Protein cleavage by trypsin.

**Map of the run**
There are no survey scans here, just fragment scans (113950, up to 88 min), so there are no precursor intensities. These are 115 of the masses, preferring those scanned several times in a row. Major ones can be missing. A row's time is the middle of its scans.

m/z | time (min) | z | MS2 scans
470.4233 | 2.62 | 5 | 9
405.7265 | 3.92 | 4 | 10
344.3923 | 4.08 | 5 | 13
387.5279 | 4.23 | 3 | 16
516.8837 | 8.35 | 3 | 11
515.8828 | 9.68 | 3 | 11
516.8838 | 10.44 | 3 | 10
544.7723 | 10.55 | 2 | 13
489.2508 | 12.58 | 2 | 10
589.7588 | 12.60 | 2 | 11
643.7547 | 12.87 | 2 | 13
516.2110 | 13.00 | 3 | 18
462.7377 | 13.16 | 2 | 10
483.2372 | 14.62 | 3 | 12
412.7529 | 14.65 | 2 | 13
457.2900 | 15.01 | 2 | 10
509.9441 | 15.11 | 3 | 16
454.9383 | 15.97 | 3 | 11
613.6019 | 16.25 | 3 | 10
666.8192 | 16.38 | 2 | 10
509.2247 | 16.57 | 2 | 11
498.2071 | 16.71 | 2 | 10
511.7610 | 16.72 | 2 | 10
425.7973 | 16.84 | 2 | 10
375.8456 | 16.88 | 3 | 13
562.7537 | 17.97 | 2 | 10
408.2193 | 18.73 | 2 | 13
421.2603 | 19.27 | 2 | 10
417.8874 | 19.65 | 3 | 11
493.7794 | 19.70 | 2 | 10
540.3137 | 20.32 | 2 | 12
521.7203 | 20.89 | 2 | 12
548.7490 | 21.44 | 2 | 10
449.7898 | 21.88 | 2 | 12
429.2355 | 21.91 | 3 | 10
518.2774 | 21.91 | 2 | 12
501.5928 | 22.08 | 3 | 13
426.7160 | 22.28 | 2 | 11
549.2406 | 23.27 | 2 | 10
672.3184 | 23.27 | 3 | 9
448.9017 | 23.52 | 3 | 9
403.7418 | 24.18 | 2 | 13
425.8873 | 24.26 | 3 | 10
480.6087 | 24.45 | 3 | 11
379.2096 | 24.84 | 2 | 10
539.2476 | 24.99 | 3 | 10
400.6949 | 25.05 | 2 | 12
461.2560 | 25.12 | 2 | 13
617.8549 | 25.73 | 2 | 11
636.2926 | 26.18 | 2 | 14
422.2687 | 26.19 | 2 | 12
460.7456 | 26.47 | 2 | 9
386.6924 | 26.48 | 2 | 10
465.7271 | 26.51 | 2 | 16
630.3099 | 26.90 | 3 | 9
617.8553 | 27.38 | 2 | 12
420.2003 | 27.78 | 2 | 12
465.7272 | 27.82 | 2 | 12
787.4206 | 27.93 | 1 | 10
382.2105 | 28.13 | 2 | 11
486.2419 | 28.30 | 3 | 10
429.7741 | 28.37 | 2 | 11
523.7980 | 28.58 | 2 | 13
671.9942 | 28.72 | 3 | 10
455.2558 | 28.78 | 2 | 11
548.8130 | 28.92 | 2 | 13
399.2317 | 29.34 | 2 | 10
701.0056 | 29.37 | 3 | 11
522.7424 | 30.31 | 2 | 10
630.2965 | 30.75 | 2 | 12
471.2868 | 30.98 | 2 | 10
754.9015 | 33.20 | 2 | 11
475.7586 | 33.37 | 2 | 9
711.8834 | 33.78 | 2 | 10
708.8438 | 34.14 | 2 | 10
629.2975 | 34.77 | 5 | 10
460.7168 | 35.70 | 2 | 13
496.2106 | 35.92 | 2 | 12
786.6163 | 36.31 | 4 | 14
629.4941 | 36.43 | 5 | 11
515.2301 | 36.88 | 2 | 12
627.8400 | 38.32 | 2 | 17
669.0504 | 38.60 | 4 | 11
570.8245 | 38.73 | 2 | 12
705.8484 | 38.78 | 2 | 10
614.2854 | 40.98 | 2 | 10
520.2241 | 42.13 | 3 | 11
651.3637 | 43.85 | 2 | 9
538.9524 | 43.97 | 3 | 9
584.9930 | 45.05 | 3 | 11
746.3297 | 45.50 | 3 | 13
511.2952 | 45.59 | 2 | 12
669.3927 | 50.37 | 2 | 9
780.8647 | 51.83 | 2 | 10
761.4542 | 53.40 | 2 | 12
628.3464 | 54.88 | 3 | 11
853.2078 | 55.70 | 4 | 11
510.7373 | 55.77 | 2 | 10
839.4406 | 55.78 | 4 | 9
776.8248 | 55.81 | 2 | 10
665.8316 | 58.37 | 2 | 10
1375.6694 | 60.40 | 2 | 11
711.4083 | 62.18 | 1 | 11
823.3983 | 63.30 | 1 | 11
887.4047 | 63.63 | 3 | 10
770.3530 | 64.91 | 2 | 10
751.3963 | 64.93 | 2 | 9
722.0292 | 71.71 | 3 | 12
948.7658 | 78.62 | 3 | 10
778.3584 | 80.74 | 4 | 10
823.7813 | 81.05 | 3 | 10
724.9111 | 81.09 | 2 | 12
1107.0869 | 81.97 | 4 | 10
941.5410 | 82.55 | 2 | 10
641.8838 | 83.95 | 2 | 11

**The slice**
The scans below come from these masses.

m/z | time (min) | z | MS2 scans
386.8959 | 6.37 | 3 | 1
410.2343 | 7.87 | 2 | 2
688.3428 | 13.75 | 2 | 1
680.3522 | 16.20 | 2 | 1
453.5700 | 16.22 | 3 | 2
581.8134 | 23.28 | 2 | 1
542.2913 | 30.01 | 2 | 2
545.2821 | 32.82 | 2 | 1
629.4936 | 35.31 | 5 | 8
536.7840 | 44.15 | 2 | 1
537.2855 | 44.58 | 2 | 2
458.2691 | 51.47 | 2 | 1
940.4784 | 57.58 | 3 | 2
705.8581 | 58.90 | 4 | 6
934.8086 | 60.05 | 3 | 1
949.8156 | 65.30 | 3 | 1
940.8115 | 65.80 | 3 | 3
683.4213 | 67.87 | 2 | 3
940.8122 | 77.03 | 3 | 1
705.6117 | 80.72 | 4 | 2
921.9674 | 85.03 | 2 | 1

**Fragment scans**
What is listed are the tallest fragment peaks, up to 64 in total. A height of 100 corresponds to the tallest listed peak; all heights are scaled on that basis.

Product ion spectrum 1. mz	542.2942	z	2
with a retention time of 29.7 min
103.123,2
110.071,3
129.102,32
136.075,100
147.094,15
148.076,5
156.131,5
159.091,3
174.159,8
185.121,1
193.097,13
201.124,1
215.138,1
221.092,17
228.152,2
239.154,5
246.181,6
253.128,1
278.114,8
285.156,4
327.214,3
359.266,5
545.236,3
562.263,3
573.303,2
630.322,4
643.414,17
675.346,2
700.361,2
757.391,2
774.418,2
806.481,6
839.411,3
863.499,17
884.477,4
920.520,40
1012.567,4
Peak labels: 246.181 y(2) +VK; 359.266 y(3) +L; 643.414 y(6) +GNL; 806.481 y(7) +Y; 863.499 y(8) +G; 920.520 y(9) +G; 221.092 b(2) +YG; 278.114 b(3) +G; 129.102 y(1)-18; 193.097 a(2); 285.156 int GNL; 136.075 imm Y
Best hit: YGGYGNLLVK
ID confidence: firm
Alternatives: none

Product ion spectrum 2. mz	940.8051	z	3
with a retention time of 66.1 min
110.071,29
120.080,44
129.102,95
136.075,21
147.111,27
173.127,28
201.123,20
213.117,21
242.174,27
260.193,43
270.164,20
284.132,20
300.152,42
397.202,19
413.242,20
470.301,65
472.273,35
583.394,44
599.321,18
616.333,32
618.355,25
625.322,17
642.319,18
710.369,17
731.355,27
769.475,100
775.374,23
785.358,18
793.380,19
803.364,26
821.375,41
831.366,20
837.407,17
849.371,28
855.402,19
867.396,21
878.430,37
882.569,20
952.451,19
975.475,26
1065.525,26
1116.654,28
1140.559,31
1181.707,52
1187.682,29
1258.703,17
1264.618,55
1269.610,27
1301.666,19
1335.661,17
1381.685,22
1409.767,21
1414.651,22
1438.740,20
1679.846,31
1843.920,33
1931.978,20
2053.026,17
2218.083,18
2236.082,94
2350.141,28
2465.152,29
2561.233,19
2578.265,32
Peak labels: 147.111 y(1) +K; 260.193 y(2) +I; 472.273 y(4) +PD; 616.333 y(6) +GS; 731.355 y(7) +N[Deamidated]; 878.430 y(8) +F; 1140.559 y(10) +YV; 1269.610 y(11) +E; 2053.026 y(18); 470.301 b(4); 1301.666 b(12); 1438.740 b(13) +H; 1843.920 b(16) +LEY; 2561.233 b(23); 129.102 y(1)-18; 300.152 y(6)-17^2+; 110.071 imm H; 120.080 imm F; 136.075 imm Y
Best hit: IKLDNPSGSLEFHLEYVFN[Deamidated]GSPDIK
ID confidence: firm
Alternatives: none

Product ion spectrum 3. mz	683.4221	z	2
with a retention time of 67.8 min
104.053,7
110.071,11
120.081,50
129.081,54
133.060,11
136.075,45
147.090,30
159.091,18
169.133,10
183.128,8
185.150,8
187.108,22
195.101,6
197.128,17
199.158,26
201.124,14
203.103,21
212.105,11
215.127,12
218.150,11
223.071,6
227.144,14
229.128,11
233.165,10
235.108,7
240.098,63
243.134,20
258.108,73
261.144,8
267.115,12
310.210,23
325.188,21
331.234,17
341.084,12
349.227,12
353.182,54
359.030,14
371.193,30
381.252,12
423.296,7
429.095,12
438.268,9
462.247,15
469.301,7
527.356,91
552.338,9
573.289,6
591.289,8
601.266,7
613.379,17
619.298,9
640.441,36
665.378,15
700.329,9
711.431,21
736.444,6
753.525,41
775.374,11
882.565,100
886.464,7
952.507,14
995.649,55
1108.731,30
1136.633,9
Peak labels: 218.150 y(2) +AK; 331.234 y(3) +L; 527.356 y(5) +PV; 640.441 y(6) +L; 753.525 y(7) +I; 882.565 y(8) +E; 995.649 y(9) +I; 1108.731 y(10) +L; 258.108 b(2) +EQ; 371.193 b(3) +L; 201.124 y(2)-17; 240.098 b(2)-18; 353.182 b(3)-18; 169.133 int PV-28; 197.128 int PV; 243.134 int IE; 310.210 int LPV; 381.252 int PVLA; 423.296 int ILPV; 469.301 int LIEI
Best hit: EQLIEILPVLAK
ID confidence: firm
Alternatives: none

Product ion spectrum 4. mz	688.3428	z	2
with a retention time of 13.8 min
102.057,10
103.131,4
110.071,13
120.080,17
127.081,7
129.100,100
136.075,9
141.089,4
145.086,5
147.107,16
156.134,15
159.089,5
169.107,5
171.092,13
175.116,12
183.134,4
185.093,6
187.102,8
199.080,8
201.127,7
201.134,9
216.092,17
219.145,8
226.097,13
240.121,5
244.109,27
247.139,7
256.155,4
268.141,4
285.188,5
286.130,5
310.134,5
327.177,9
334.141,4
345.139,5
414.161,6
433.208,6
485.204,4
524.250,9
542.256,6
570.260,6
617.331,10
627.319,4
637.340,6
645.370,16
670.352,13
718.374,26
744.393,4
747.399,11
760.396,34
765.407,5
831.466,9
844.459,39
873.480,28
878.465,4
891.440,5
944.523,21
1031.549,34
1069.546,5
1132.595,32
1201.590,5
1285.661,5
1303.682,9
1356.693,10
Peak labels: 175.116 y(1) +R; 645.370 y(6); 760.396 y(7) +D; 873.480 y(8) +I; 944.523 y(9) +A; 1031.549 y(10) +S; 1132.595 y(11) +T; 345.139 b(3) +NET; 414.161 b(4)-18; 485.204 b(5)-18; 102.057 imm E
Best hit: NETSAIDTNIAAR
ID confidence: firm
Alternatives: none

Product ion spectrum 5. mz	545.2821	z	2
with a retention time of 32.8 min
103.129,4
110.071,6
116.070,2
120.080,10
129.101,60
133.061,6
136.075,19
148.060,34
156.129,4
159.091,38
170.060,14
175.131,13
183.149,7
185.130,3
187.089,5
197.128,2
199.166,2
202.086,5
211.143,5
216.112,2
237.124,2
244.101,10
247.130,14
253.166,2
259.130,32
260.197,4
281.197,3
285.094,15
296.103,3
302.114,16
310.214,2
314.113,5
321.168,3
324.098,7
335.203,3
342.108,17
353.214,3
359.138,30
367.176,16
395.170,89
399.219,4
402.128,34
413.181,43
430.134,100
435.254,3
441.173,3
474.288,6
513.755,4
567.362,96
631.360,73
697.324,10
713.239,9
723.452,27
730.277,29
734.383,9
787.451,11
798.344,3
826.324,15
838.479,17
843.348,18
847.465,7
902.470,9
Peak labels: 631.360 y(5); 787.451 y(7) +GV; 902.470 y(8) +D; 302.114 b(2) +WD; 359.138 b(3) +G; 567.362 y(5)-64; 723.452 y(7)-64; 838.479 y(8)-64; 159.091 imm W
Best hit: WDGVPIVM[Oxidation]R with an M+1 precursor
ID confidence: good
Alternatives: WDGVP[Oxidation]IVMR with an M+1 precursor [speculative]
The doubt is over which residue is modified.

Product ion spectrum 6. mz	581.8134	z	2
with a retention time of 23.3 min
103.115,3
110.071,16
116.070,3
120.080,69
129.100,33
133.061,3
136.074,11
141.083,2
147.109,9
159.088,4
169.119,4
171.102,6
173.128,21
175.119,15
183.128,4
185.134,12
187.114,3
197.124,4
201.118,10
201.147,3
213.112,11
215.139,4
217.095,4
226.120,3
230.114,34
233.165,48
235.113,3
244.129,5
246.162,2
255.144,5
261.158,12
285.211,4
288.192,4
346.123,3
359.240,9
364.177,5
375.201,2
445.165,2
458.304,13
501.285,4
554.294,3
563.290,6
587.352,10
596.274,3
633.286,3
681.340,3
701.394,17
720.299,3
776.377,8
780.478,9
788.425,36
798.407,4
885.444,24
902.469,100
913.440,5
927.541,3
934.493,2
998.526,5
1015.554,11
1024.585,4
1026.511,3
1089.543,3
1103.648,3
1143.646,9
Peak labels: 175.119 y(1) +R; 359.240 y(3) +AI; 458.304 y(4) +V; 587.352 y(5) +E; 701.394 y(6) +N; 788.425 y(7) +S; 902.469 y(8) +N; 1015.554 y(9) +L; 261.158 b(2) +FL; 375.201 b(3) +N; 885.444 y(8)-17; 998.526 y(9)-17; 233.165 a(2); 445.165 int NSNE; 120.080 imm F
Best hit: FLNSNEVAIR
ID confidence: firm
Alternatives: none

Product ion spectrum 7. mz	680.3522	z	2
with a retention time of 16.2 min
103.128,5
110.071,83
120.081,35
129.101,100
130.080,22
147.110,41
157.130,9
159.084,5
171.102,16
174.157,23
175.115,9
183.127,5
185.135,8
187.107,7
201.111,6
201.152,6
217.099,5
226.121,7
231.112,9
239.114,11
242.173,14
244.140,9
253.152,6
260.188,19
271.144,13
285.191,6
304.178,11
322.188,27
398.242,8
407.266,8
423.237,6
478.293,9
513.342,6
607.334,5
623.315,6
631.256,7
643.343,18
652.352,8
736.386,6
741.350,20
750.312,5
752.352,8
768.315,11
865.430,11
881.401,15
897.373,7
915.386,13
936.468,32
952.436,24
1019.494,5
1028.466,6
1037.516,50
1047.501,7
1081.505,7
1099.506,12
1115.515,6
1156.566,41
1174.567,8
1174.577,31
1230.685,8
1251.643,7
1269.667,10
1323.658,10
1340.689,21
Peak labels: 407.266 y(3) +FLK; 736.386 y(6) +EEA; 865.430 y(7) +E; 936.468 y(8) +A; 1037.516 y(9) +T; 1174.577 y(10) +H; 322.188 b(3) +ALH; 423.237 b(4) +T; 623.315 b(6) +AE; 752.352 b(7) +E; 881.401 b(8) +E; 952.436 b(9) +A; 1099.506 b(10) +F; 129.101 y(1)-18; 1156.566 y(10)-18; 304.178 b(3)-18; 1081.505 b(10)-18; 239.114 int HT; 110.071 imm H; 120.081 imm F
Best hit: ALHTAEEEAFLK with an M+1 precursor
ID confidence: firm
Alternatives: none

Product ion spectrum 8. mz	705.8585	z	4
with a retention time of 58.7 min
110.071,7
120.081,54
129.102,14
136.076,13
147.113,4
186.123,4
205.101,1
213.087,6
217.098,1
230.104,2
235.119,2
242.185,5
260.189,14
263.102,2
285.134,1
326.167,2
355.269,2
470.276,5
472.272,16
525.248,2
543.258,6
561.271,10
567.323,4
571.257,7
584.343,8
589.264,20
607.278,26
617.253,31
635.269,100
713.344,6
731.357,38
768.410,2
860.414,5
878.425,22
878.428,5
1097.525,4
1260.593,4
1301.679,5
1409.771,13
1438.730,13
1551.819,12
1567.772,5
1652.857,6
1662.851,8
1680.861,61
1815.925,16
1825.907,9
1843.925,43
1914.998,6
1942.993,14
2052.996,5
Same neutral mass as scan 2, in a different charge state, but 7 min earlier. The peaks in common include that scan's b(12), b(13), b(16), y(1), y(4), y(7), y(8) and y(18).
Peak labels: 147.113 y(1) +K; 472.272 y(4) +PDI; 731.357 y(7) +N[Deamidated]GS; 878.425 y(8) +F; 2052.996 y(18); 860.414 y(23)^3+; 242.185 b(2) +IK; 355.269 b(3) +L; 584.343 b(5) +DN; 1301.679 b(12); 1438.730 b(13) +H; 1551.819 b(14) +L; 1680.861 b(15) +E; 1843.925 b(16) +Y; 1942.993 b(17) +V; 129.102 y(1)-18; 713.344 y(7)-18; 1662.851 b(15)-18; 1825.907 b(16)-18; 1652.857 a(15); 1815.925 a(16); 1914.998 a(17); 213.087 int PD; 263.102 int FN[Deamidated]; 285.134 int FH; 543.258 int HLEY; 110.071 imm H; 120.081 imm F; 136.076 imm Y
Best hit: IKLDNPSGSLEFHLEYVFN[Deamidated]GSPDIK
ID confidence: good
Alternatives: none

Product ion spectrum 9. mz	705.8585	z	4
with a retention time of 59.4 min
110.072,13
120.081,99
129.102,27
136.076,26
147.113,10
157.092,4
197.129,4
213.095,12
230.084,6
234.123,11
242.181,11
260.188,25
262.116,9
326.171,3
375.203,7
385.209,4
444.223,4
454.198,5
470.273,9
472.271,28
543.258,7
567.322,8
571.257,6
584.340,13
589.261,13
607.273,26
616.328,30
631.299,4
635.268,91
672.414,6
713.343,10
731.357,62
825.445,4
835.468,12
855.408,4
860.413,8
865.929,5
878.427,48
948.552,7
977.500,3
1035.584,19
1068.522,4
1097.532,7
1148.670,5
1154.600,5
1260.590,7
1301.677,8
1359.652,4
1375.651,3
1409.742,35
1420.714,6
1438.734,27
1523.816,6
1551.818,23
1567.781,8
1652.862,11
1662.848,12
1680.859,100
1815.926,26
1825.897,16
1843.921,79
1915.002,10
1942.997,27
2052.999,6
The same precursor as scan 8. The peaks in common include scan 8's b(16), b(17), y(1), y(4), y(7), y(8), y(18) and y(23)^3+.
Peak labels: 147.113 y(1) +K; 472.271 y(4) +PDI; 616.328 y(6) +GS; 731.357 y(7) +N[Deamidated]; 878.427 y(8) +F; 977.500 y(9) +V; 2052.999 y(18); 860.413 y(23)^3+; 584.340 b(5); 825.445 b(8) +PSG; 1154.600 b(11) +SLE; 1301.677 b(12) +F; 1438.734 b(13) +H; 1551.818 b(14) +L; 1680.859 b(15) +E; 1843.921 b(16) +Y; 1942.997 b(17) +V; 129.102 y(1)-18; 713.343 y(7)-18; 567.322 b(5)-17; 1420.714 b(13)-18; 1662.848 b(15)-18; 1825.897 b(16)-18; 1523.816 a(14); 1652.862 a(15); 1815.926 a(16); 1915.002 a(17); 326.171 int PDI; 543.258 int HLEY; 110.072 imm H; 120.081 imm F; 136.076 imm Y
Best hit: IKLDNPSGSLEFHLEYVFN[Deamidated]GSPDIK
ID confidence: firm
Alternatives: none

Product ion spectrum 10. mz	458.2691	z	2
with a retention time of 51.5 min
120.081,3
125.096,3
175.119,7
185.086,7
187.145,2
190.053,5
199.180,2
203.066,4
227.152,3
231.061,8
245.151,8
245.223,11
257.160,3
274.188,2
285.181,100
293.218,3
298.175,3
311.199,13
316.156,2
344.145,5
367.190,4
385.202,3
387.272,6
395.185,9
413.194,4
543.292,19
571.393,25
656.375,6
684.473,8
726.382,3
Peak labels: 175.119 y(1) +R; 274.188 y(2) +V; 387.272 y(3) +L; 571.393 y(5) +LA; 684.473 y(6) +L; 231.061 b(2) +DD; 344.145 b(3) +L; 257.160 y(2)-17; 203.066 a(2)
Best hit: DDLLALVR with an M+1 precursor
ID confidence: firm
Alternatives: none

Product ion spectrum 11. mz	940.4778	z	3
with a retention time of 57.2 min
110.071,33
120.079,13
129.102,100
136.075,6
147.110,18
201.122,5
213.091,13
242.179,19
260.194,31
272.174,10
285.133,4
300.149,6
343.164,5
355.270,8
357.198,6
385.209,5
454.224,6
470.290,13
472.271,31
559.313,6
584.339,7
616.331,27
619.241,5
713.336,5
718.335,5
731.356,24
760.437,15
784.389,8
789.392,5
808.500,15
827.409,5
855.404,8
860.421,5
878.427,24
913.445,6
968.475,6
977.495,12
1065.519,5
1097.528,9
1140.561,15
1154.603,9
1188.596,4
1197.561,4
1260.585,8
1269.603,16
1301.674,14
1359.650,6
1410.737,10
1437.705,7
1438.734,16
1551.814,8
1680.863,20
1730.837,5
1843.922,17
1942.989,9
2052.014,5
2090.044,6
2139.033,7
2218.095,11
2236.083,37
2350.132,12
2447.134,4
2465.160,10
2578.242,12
Against scan 2, this peptide measures about 0.98 Da lighter. Shared peaks include that scan's b(4), b(12), b(13), b(16), y(1), y(2), y(4) and y(6). Moved by the same mass: scan 2's y(18) to 2052.014.
Peak labels: 147.110 y(1) +K; 260.194 y(2) +I; 472.271 y(4) +PD; 559.313 y(5) +S; 616.331 y(6) +G; 2052.014 y(18); 2139.033 y(19) +S; 2236.083 y(20) +P; 2350.132 y(21) +N; 2465.160 y(22) +D; 2578.242 y(23) +L; 355.270 b(3) +IKL; 470.290 b(4) +D; 584.339 b(5) +N; 1154.603 b(11); 1301.674 b(12) +F; 1438.734 b(13) +H; 1551.814 b(14) +L; 1680.863 b(15) +E; 1843.922 b(16) +Y; 1942.989 b(17) +V; 2090.044 b(18) +F; 129.102 y(1)-18; 713.336 y(7)-17; 860.421 y(8)-17; 2218.095 y(20)-18; 2447.134 y(22)-18; 1410.737 a(13); 201.122 int SL; 285.133 int FH; 110.071 imm H; 120.079 imm F; 136.075 imm Y
Best hit: IKLDNPSGSLEFHLEYVFNGSPDIK
ID confidence: firm
Alternatives: none

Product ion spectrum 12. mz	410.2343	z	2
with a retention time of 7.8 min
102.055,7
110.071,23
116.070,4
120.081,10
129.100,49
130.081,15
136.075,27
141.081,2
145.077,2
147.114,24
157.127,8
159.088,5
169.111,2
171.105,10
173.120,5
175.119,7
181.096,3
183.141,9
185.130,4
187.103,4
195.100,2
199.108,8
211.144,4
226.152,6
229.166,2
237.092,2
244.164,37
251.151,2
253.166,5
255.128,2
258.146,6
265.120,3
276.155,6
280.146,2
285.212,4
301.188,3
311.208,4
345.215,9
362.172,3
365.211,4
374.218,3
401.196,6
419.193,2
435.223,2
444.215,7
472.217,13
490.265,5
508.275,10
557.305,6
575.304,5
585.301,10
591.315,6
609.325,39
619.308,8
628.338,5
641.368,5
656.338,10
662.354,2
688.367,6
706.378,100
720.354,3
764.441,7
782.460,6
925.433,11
Peak labels: 147.114 y(1) +K; 244.164 y(2) +P; 345.215 y(3) +T; 508.275 y(4) +Y; 609.325 y(5) +T; 706.378 y(6) +P; 211.144 b(2) +LP; 490.265 y(4)-18; 591.315 y(5)-18; 688.367 y(6)-18; 181.096 int PT-18; 199.108 int PT; 265.120 int TY; 362.172 int PTY; 136.075 imm Y
Best hit: LPTYTPK
ID confidence: firm
Alternatives: none

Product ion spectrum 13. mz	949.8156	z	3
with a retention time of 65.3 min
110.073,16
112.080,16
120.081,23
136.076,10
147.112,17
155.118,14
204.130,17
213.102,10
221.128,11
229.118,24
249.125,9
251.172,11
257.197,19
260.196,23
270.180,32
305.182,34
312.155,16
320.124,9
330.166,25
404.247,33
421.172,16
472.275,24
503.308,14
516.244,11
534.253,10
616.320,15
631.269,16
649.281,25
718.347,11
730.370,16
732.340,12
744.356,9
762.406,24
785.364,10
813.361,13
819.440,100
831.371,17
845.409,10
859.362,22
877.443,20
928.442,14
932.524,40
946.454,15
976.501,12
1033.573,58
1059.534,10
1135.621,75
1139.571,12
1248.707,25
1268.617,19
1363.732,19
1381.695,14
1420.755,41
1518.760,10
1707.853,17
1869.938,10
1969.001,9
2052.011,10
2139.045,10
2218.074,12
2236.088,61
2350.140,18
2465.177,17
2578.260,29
Against scan 11, the neutral mass is about 28.01 Da heavier. The peaks in common include that scan's y(4), y(6), y(18), y(19), y(20), y(21), y(22) and y(23).
Peak labels: 147.112 y(1) +K; 260.196 y(2) +I; 472.275 y(4) +PD; 616.320 y(6) +GS; 730.370 y(7) +N; 877.443 y(8) +F; 976.501 y(9) +V; 1139.571 y(10) +Y; 1268.617 y(11) +E; 1381.695 y(12) +L; 1518.760 y(13) +H; 2052.011 y(18); 2139.045 y(19) +S; 2236.088 y(20) +P; 2350.140 y(21) +N; 2465.177 y(22) +D; 2578.260 y(23) +L; 270.180 b(2) +IK[Formyl]; 1059.534 b(18)^2+; 2218.074 y(20)-18; 312.155 int SLE-18; 330.166 int SLE; 110.073 imm H; 120.081 imm F; 136.076 imm Y
Best hit: IK[Formyl]LDNPSGSLEFHLEYVFNGSPDIK
ID confidence: good
Alternatives: none

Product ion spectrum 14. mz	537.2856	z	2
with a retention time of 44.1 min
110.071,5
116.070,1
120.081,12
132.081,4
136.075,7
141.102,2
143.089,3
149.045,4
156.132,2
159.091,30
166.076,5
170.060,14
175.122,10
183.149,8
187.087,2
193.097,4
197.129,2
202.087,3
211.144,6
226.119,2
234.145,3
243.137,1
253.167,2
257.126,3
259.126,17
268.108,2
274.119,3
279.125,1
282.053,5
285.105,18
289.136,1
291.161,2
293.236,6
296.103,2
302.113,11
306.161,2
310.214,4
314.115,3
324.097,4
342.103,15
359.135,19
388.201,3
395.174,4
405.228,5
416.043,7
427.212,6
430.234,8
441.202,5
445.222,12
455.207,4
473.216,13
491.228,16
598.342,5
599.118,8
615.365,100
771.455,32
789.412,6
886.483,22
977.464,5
Peak labels: 175.122 y(1) +R; 306.161 y(2) +M; 405.228 y(3) +V; 615.365 y(5) +PI; 771.455 y(7) +GV; 886.483 y(8) +D; 302.113 b(2) +WD; 359.135 b(3) +G; 289.136 y(2)-17; 388.201 y(3)-17; 598.342 y(5)-17; 274.119 a(2); 183.149 int PI-28; 197.129 int VP; 211.144 int PI; 310.214 int VPI; 159.091 imm W
Best hit: WDGVPIVMR with an M+1 precursor
ID confidence: firm
Alternatives: none

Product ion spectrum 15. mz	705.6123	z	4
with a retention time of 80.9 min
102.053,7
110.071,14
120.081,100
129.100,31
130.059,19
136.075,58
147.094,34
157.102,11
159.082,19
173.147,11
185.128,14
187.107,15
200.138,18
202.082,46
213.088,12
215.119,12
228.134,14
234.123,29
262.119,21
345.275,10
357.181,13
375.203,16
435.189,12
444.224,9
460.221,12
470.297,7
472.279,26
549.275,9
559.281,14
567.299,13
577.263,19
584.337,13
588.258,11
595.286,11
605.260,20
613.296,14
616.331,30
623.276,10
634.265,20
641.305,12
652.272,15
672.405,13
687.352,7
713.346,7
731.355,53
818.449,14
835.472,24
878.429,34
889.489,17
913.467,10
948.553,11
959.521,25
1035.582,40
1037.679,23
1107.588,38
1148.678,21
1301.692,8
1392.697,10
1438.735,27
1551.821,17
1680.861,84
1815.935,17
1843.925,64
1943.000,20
Same neutral mass as scan 11, at another charge, but 24 min later. Recurring here: that scan's b(5), b(13), b(14), b(15), b(16), b(17), y(4) and y(6).
Peak labels: 472.279 y(4); 616.331 y(6) +GS; 470.297 b(4); 584.337 b(5) +N; 1438.735 b(13); 1551.821 b(14) +L; 1680.861 b(15) +E; 1843.925 b(16) +Y; 1943.000 b(17) +V; 713.346 y(7)-17; 357.181 y(7)-17^2+; 913.467 b(16)-18^2+; 1815.935 a(16); 110.071 imm H; 120.081 imm F; 136.075 imm Y
Best hit: IKLDNPSGSLEFHLEYVFNGSPDIK
ID confidence: good
Alternatives: none

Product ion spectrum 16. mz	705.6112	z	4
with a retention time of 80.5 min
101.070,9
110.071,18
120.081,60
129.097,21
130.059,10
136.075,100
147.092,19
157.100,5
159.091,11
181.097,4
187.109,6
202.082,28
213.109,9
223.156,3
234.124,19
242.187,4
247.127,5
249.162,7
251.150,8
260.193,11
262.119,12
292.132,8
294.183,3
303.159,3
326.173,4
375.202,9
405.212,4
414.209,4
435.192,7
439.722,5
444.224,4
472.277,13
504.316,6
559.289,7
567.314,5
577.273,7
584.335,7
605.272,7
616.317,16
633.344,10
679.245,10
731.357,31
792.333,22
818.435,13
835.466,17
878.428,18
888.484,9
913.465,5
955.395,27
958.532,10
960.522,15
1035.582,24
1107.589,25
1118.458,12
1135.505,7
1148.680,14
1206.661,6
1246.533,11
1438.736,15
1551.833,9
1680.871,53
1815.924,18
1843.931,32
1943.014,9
The same neutral mass as scan 11, in a different charge state, but 23 min later. Recurring here: scan 11's b(5), b(13), b(14), b(15), b(16), b(17), y(2) and y(4).
Peak labels: 260.193 y(2) +IK; 472.277 y(4) +PD; 242.187 b(2) +IK; 584.335 b(5) +LDN; 1438.736 b(13); 1551.833 b(14) +L; 1680.871 b(15) +E; 1843.931 b(16) +Y; 1943.014 b(17) +V; 567.314 b(5)-17; 913.465 b(16)-18^2+; 1815.924 a(16); 326.173 int PDI; 110.071 imm H; 120.081 imm F; 136.075 imm Y
Best hit: IKLDNPSGSLEFHLEYVFNGSPDIK
ID confidence: good
Alternatives: none

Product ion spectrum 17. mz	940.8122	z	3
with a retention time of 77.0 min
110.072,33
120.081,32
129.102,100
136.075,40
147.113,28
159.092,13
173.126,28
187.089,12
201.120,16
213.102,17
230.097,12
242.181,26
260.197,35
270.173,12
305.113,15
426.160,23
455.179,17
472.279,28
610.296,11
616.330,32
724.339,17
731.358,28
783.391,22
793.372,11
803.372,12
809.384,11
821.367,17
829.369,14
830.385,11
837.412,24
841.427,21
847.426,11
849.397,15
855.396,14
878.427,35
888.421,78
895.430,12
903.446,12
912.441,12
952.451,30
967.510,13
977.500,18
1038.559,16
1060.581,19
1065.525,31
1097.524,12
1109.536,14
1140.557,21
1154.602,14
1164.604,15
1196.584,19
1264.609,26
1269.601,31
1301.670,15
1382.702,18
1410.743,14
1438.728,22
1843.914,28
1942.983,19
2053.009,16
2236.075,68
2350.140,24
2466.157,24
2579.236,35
The same neutral mass as scan 8, at another charge, but 18 min later. The peaks in common include that scan's b(13), b(16), b(17), y(1), y(4), y(7), y(8) and y(18).
Peak labels: 147.113 y(1) +K; 260.197 y(2) +I; 472.279 y(4) +PD; 616.330 y(6) +GS; 731.358 y(7) +N[Deamidated]; 878.427 y(8) +F; 977.500 y(9) +V; 1140.557 y(10) +Y; 1269.601 y(11) +E; 1382.702 y(12) +L; 2053.009 y(18); 2466.157 y(22); 2579.236 y(23) +L; 1154.602 b(11); 1301.670 b(12) +F; 1438.728 b(13) +H; 1843.914 b(16) +LEY; 1942.983 b(17) +V; 129.102 y(1)-18; 1410.743 a(13); 110.072 imm H; 120.081 imm F; 136.075 imm Y
Best hit: IKLDNPSGSLEFHLEYVFN[Deamidated]GSPDIK
ID confidence: firm
Alternatives: none

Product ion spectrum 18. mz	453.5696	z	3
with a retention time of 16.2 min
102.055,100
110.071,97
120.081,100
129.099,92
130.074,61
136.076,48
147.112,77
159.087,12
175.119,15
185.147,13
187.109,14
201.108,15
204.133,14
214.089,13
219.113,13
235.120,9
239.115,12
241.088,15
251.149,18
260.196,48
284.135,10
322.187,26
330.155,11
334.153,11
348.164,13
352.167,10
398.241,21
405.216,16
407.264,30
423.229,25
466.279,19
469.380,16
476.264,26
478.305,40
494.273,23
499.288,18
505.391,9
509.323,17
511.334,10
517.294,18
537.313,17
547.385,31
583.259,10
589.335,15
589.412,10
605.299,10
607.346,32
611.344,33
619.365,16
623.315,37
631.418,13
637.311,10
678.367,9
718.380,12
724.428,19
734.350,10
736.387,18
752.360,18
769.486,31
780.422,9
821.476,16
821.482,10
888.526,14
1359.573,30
Peak labels: 147.112 y(1) +K; 260.196 y(2) +L; 407.264 y(3) +F; 204.133 y(3)^2+; 478.305 y(4) +A; 607.346 y(5) +E; 736.387 y(6) +E; 322.187 b(3) +ALH; 423.229 b(4) +T; 494.273 b(5) +A; 623.315 b(6) +E; 752.360 b(7) +E; 589.335 y(5)-18; 718.380 y(6)-18; 476.264 b(5)-18; 605.299 b(6)-18; 734.350 b(7)-18; 466.279 a(5); 219.113 int AF; 239.115 int HT; 251.149 int LH; 102.055 imm E; 110.071 imm H; 120.081 imm F
Best hit: ALHTAEEEAFLK
ID confidence: firm
Alternatives: none

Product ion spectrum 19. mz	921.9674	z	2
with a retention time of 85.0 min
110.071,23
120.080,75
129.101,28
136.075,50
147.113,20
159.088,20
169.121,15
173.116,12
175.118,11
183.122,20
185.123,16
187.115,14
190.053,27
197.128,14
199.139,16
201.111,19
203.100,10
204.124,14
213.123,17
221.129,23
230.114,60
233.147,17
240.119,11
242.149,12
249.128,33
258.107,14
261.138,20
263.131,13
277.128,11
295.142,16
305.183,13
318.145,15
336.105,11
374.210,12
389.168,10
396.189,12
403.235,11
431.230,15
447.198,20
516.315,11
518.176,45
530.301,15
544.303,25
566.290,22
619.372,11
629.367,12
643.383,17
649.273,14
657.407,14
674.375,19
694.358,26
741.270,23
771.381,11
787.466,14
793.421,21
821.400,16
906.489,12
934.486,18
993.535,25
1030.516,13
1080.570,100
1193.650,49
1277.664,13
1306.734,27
Peak labels: 147.113 y(1) +K; 305.183 y(3) +TG; 566.290 y(5) +NF; 694.358 y(6) +Q; 793.421 y(7) +V; 906.489 y(8) +L; 993.535 y(9) +S; 1080.570 y(10) +S; 1193.650 y(11) +I; 1306.734 y(12) +L; 258.107 b(3) +EAG; 649.273 b(6) +MM[Oxidation]L; 129.101 y(1)-18; 518.176 b(5)-18; 230.114 a(3); 336.105 int GMM[Oxidation]; 374.210 int M[Oxidation]LI; 120.080 imm F
Best hit: EAGMM[Oxidation]LISSLVQNFTGK with an M+1 precursor
ID confidence: good
Alternatives: EAGM[Oxidation]MLISSLVQNFTGK with an M+1 precursor [speculative]
The doubt is over which residue is modified.

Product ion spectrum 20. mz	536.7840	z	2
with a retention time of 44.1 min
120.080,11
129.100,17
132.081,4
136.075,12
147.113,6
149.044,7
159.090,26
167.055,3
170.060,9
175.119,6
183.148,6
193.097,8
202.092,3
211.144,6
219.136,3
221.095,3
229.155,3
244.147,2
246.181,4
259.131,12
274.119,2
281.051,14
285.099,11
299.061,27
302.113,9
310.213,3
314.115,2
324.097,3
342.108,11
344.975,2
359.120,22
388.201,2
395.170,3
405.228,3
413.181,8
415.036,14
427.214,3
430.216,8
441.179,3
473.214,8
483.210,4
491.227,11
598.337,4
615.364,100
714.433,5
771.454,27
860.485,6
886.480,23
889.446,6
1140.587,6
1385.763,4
Peak labels: 175.119 y(1) +R; 405.228 y(3) +VM; 615.364 y(5) +PI; 714.433 y(6) +V; 771.454 y(7) +G; 886.480 y(8) +D; 302.113 b(2) +WD; 388.201 y(3)-17; 598.337 y(5)-17; 274.119 a(2); 183.148 int PI-28; 211.144 int PI; 310.213 int VPI; 159.090 imm W
Best hit: WDGVPIVMR
ID confidence: firm
Alternatives: none

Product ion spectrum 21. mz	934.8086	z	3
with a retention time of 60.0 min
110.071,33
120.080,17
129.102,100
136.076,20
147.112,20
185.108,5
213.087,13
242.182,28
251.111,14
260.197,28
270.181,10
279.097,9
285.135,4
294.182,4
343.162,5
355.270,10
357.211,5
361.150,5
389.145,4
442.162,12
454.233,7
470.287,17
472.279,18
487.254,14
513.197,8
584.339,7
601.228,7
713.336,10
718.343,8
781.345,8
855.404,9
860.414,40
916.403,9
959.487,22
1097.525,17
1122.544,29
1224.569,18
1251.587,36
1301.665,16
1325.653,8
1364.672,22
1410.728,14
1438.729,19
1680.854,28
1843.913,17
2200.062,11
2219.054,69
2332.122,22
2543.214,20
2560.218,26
Against scan 11, this peptide measures about 17.01 Da lighter. The peaks in common include that scan's b(5), b(12), b(13), b(15), b(16), y(1), y(2) and y(4). Shifted by that mass: that scan's y(20) to 2219.054.
Peak labels: 147.112 y(1) +K; 260.197 y(2) +I; 472.279 y(4) +PD; 860.414 y(8); 959.487 y(9) +V; 1122.544 y(10) +Y; 1251.587 y(11) +E; 1364.672 y(12) +L; 2219.054 y(20); 1224.569 y(22)^2+ +DN; 355.270 b(3) +IKL; 584.339 b(5) +DN; 1301.665 b(12); 1438.729 b(13) +H; 1680.854 b(15) +LE; 1843.913 b(16) +Y; 2543.214 b(23); 129.102 y(1)-18; 357.211 y(3)-18; 1410.728 a(13); 213.087 int PD; 285.135 int FH; 343.162 int LDN; 389.145 int FN[Ammonia-loss]GS; 110.071 imm H; 120.080 imm F; 136.076 imm Y
Best hit: IKLDNPSGSLEFHLEYVFN[Ammonia-loss]GSPDIK
ID confidence: fair
Alternatives: none

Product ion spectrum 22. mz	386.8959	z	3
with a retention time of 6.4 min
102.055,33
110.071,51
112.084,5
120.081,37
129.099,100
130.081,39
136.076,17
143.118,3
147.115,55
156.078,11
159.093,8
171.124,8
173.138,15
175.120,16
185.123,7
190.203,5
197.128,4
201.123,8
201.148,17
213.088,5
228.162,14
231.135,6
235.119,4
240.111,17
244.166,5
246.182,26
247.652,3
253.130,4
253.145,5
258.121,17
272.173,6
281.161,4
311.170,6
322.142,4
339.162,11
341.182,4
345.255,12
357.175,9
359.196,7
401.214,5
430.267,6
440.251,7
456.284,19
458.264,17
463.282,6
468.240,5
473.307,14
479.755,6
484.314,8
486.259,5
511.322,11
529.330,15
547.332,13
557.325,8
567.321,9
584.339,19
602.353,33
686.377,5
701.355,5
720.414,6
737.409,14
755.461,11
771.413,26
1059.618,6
Peak labels: 147.115 y(1) +K; 246.182 y(2) +V; 345.255 y(3) +V; 473.307 y(4) +Q; 602.353 y(5) +E; 1059.618 y(9); 458.264 b(4); 557.325 b(5) +V; 686.377 b(6) +E; 456.284 y(4)-17; 584.339 y(5)-18; 440.251 b(4)-18; 430.267 a(4); 341.182 int KET-18; 359.196 int KET; 102.055 imm E
Best hit: VKETVEQVVK
ID confidence: firm
Alternatives: none

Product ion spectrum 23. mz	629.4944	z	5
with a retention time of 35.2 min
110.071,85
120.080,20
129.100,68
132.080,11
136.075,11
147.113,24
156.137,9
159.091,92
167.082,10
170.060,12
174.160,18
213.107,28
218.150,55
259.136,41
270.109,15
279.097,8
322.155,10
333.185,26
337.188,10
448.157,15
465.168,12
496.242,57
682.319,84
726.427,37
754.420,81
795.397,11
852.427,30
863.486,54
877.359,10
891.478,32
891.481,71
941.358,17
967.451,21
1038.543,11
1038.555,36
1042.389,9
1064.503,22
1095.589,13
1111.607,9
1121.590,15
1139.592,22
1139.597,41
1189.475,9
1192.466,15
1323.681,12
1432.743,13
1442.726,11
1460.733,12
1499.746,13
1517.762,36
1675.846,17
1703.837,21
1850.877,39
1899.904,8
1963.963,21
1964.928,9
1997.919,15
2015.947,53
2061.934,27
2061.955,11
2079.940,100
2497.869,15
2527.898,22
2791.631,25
Peak labels: none
Best hit: not identified

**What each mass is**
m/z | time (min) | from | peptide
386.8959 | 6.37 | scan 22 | VKETVEQVVK
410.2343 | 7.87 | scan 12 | LPTYTPK
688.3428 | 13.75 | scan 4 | NETSAIDTNIAAR
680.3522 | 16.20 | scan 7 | ALHTAEEEAFLK with an M+1 precursor
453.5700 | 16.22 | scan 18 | ALHTAEEEAFLK
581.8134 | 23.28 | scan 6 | FLNSNEVAIR
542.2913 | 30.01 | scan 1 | YGGYGNLLVK
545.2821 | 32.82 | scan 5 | WDGVPIVM[Oxidation]R with an M+1 precursor (site uncertain)
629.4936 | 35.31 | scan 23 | no label
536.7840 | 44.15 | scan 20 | WDGVPIVMR
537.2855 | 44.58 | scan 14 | WDGVPIVMR with an M+1 precursor
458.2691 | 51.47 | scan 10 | DDLLALVR with an M+1 precursor
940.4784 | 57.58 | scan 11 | IKLDNPSGSLEFHLEYVFNGSPDIK
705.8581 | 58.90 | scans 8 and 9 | IKLDNPSGSLEFHLEYVFN[Deamidated]GSPDIK
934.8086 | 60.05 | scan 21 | IKLDNPSGSLEFHLEYVFN[Ammonia-loss]GSPDIK (uncertain)
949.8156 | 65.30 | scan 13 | IK[Formyl]LDNPSGSLEFHLEYVFNGSPDIK
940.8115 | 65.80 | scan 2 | IKLDNPSGSLEFHLEYVFN[Deamidated]GSPDIK
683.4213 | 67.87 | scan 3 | EQLIEILPVLAK
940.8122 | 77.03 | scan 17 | IKLDNPSGSLEFHLEYVFN[Deamidated]GSPDIK
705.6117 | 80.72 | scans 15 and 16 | IKLDNPSGSLEFHLEYVFNGSPDIK
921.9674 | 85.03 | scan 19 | EAGMM[Oxidation]LISSLVQNFTGK with an M+1 precursor (site uncertain)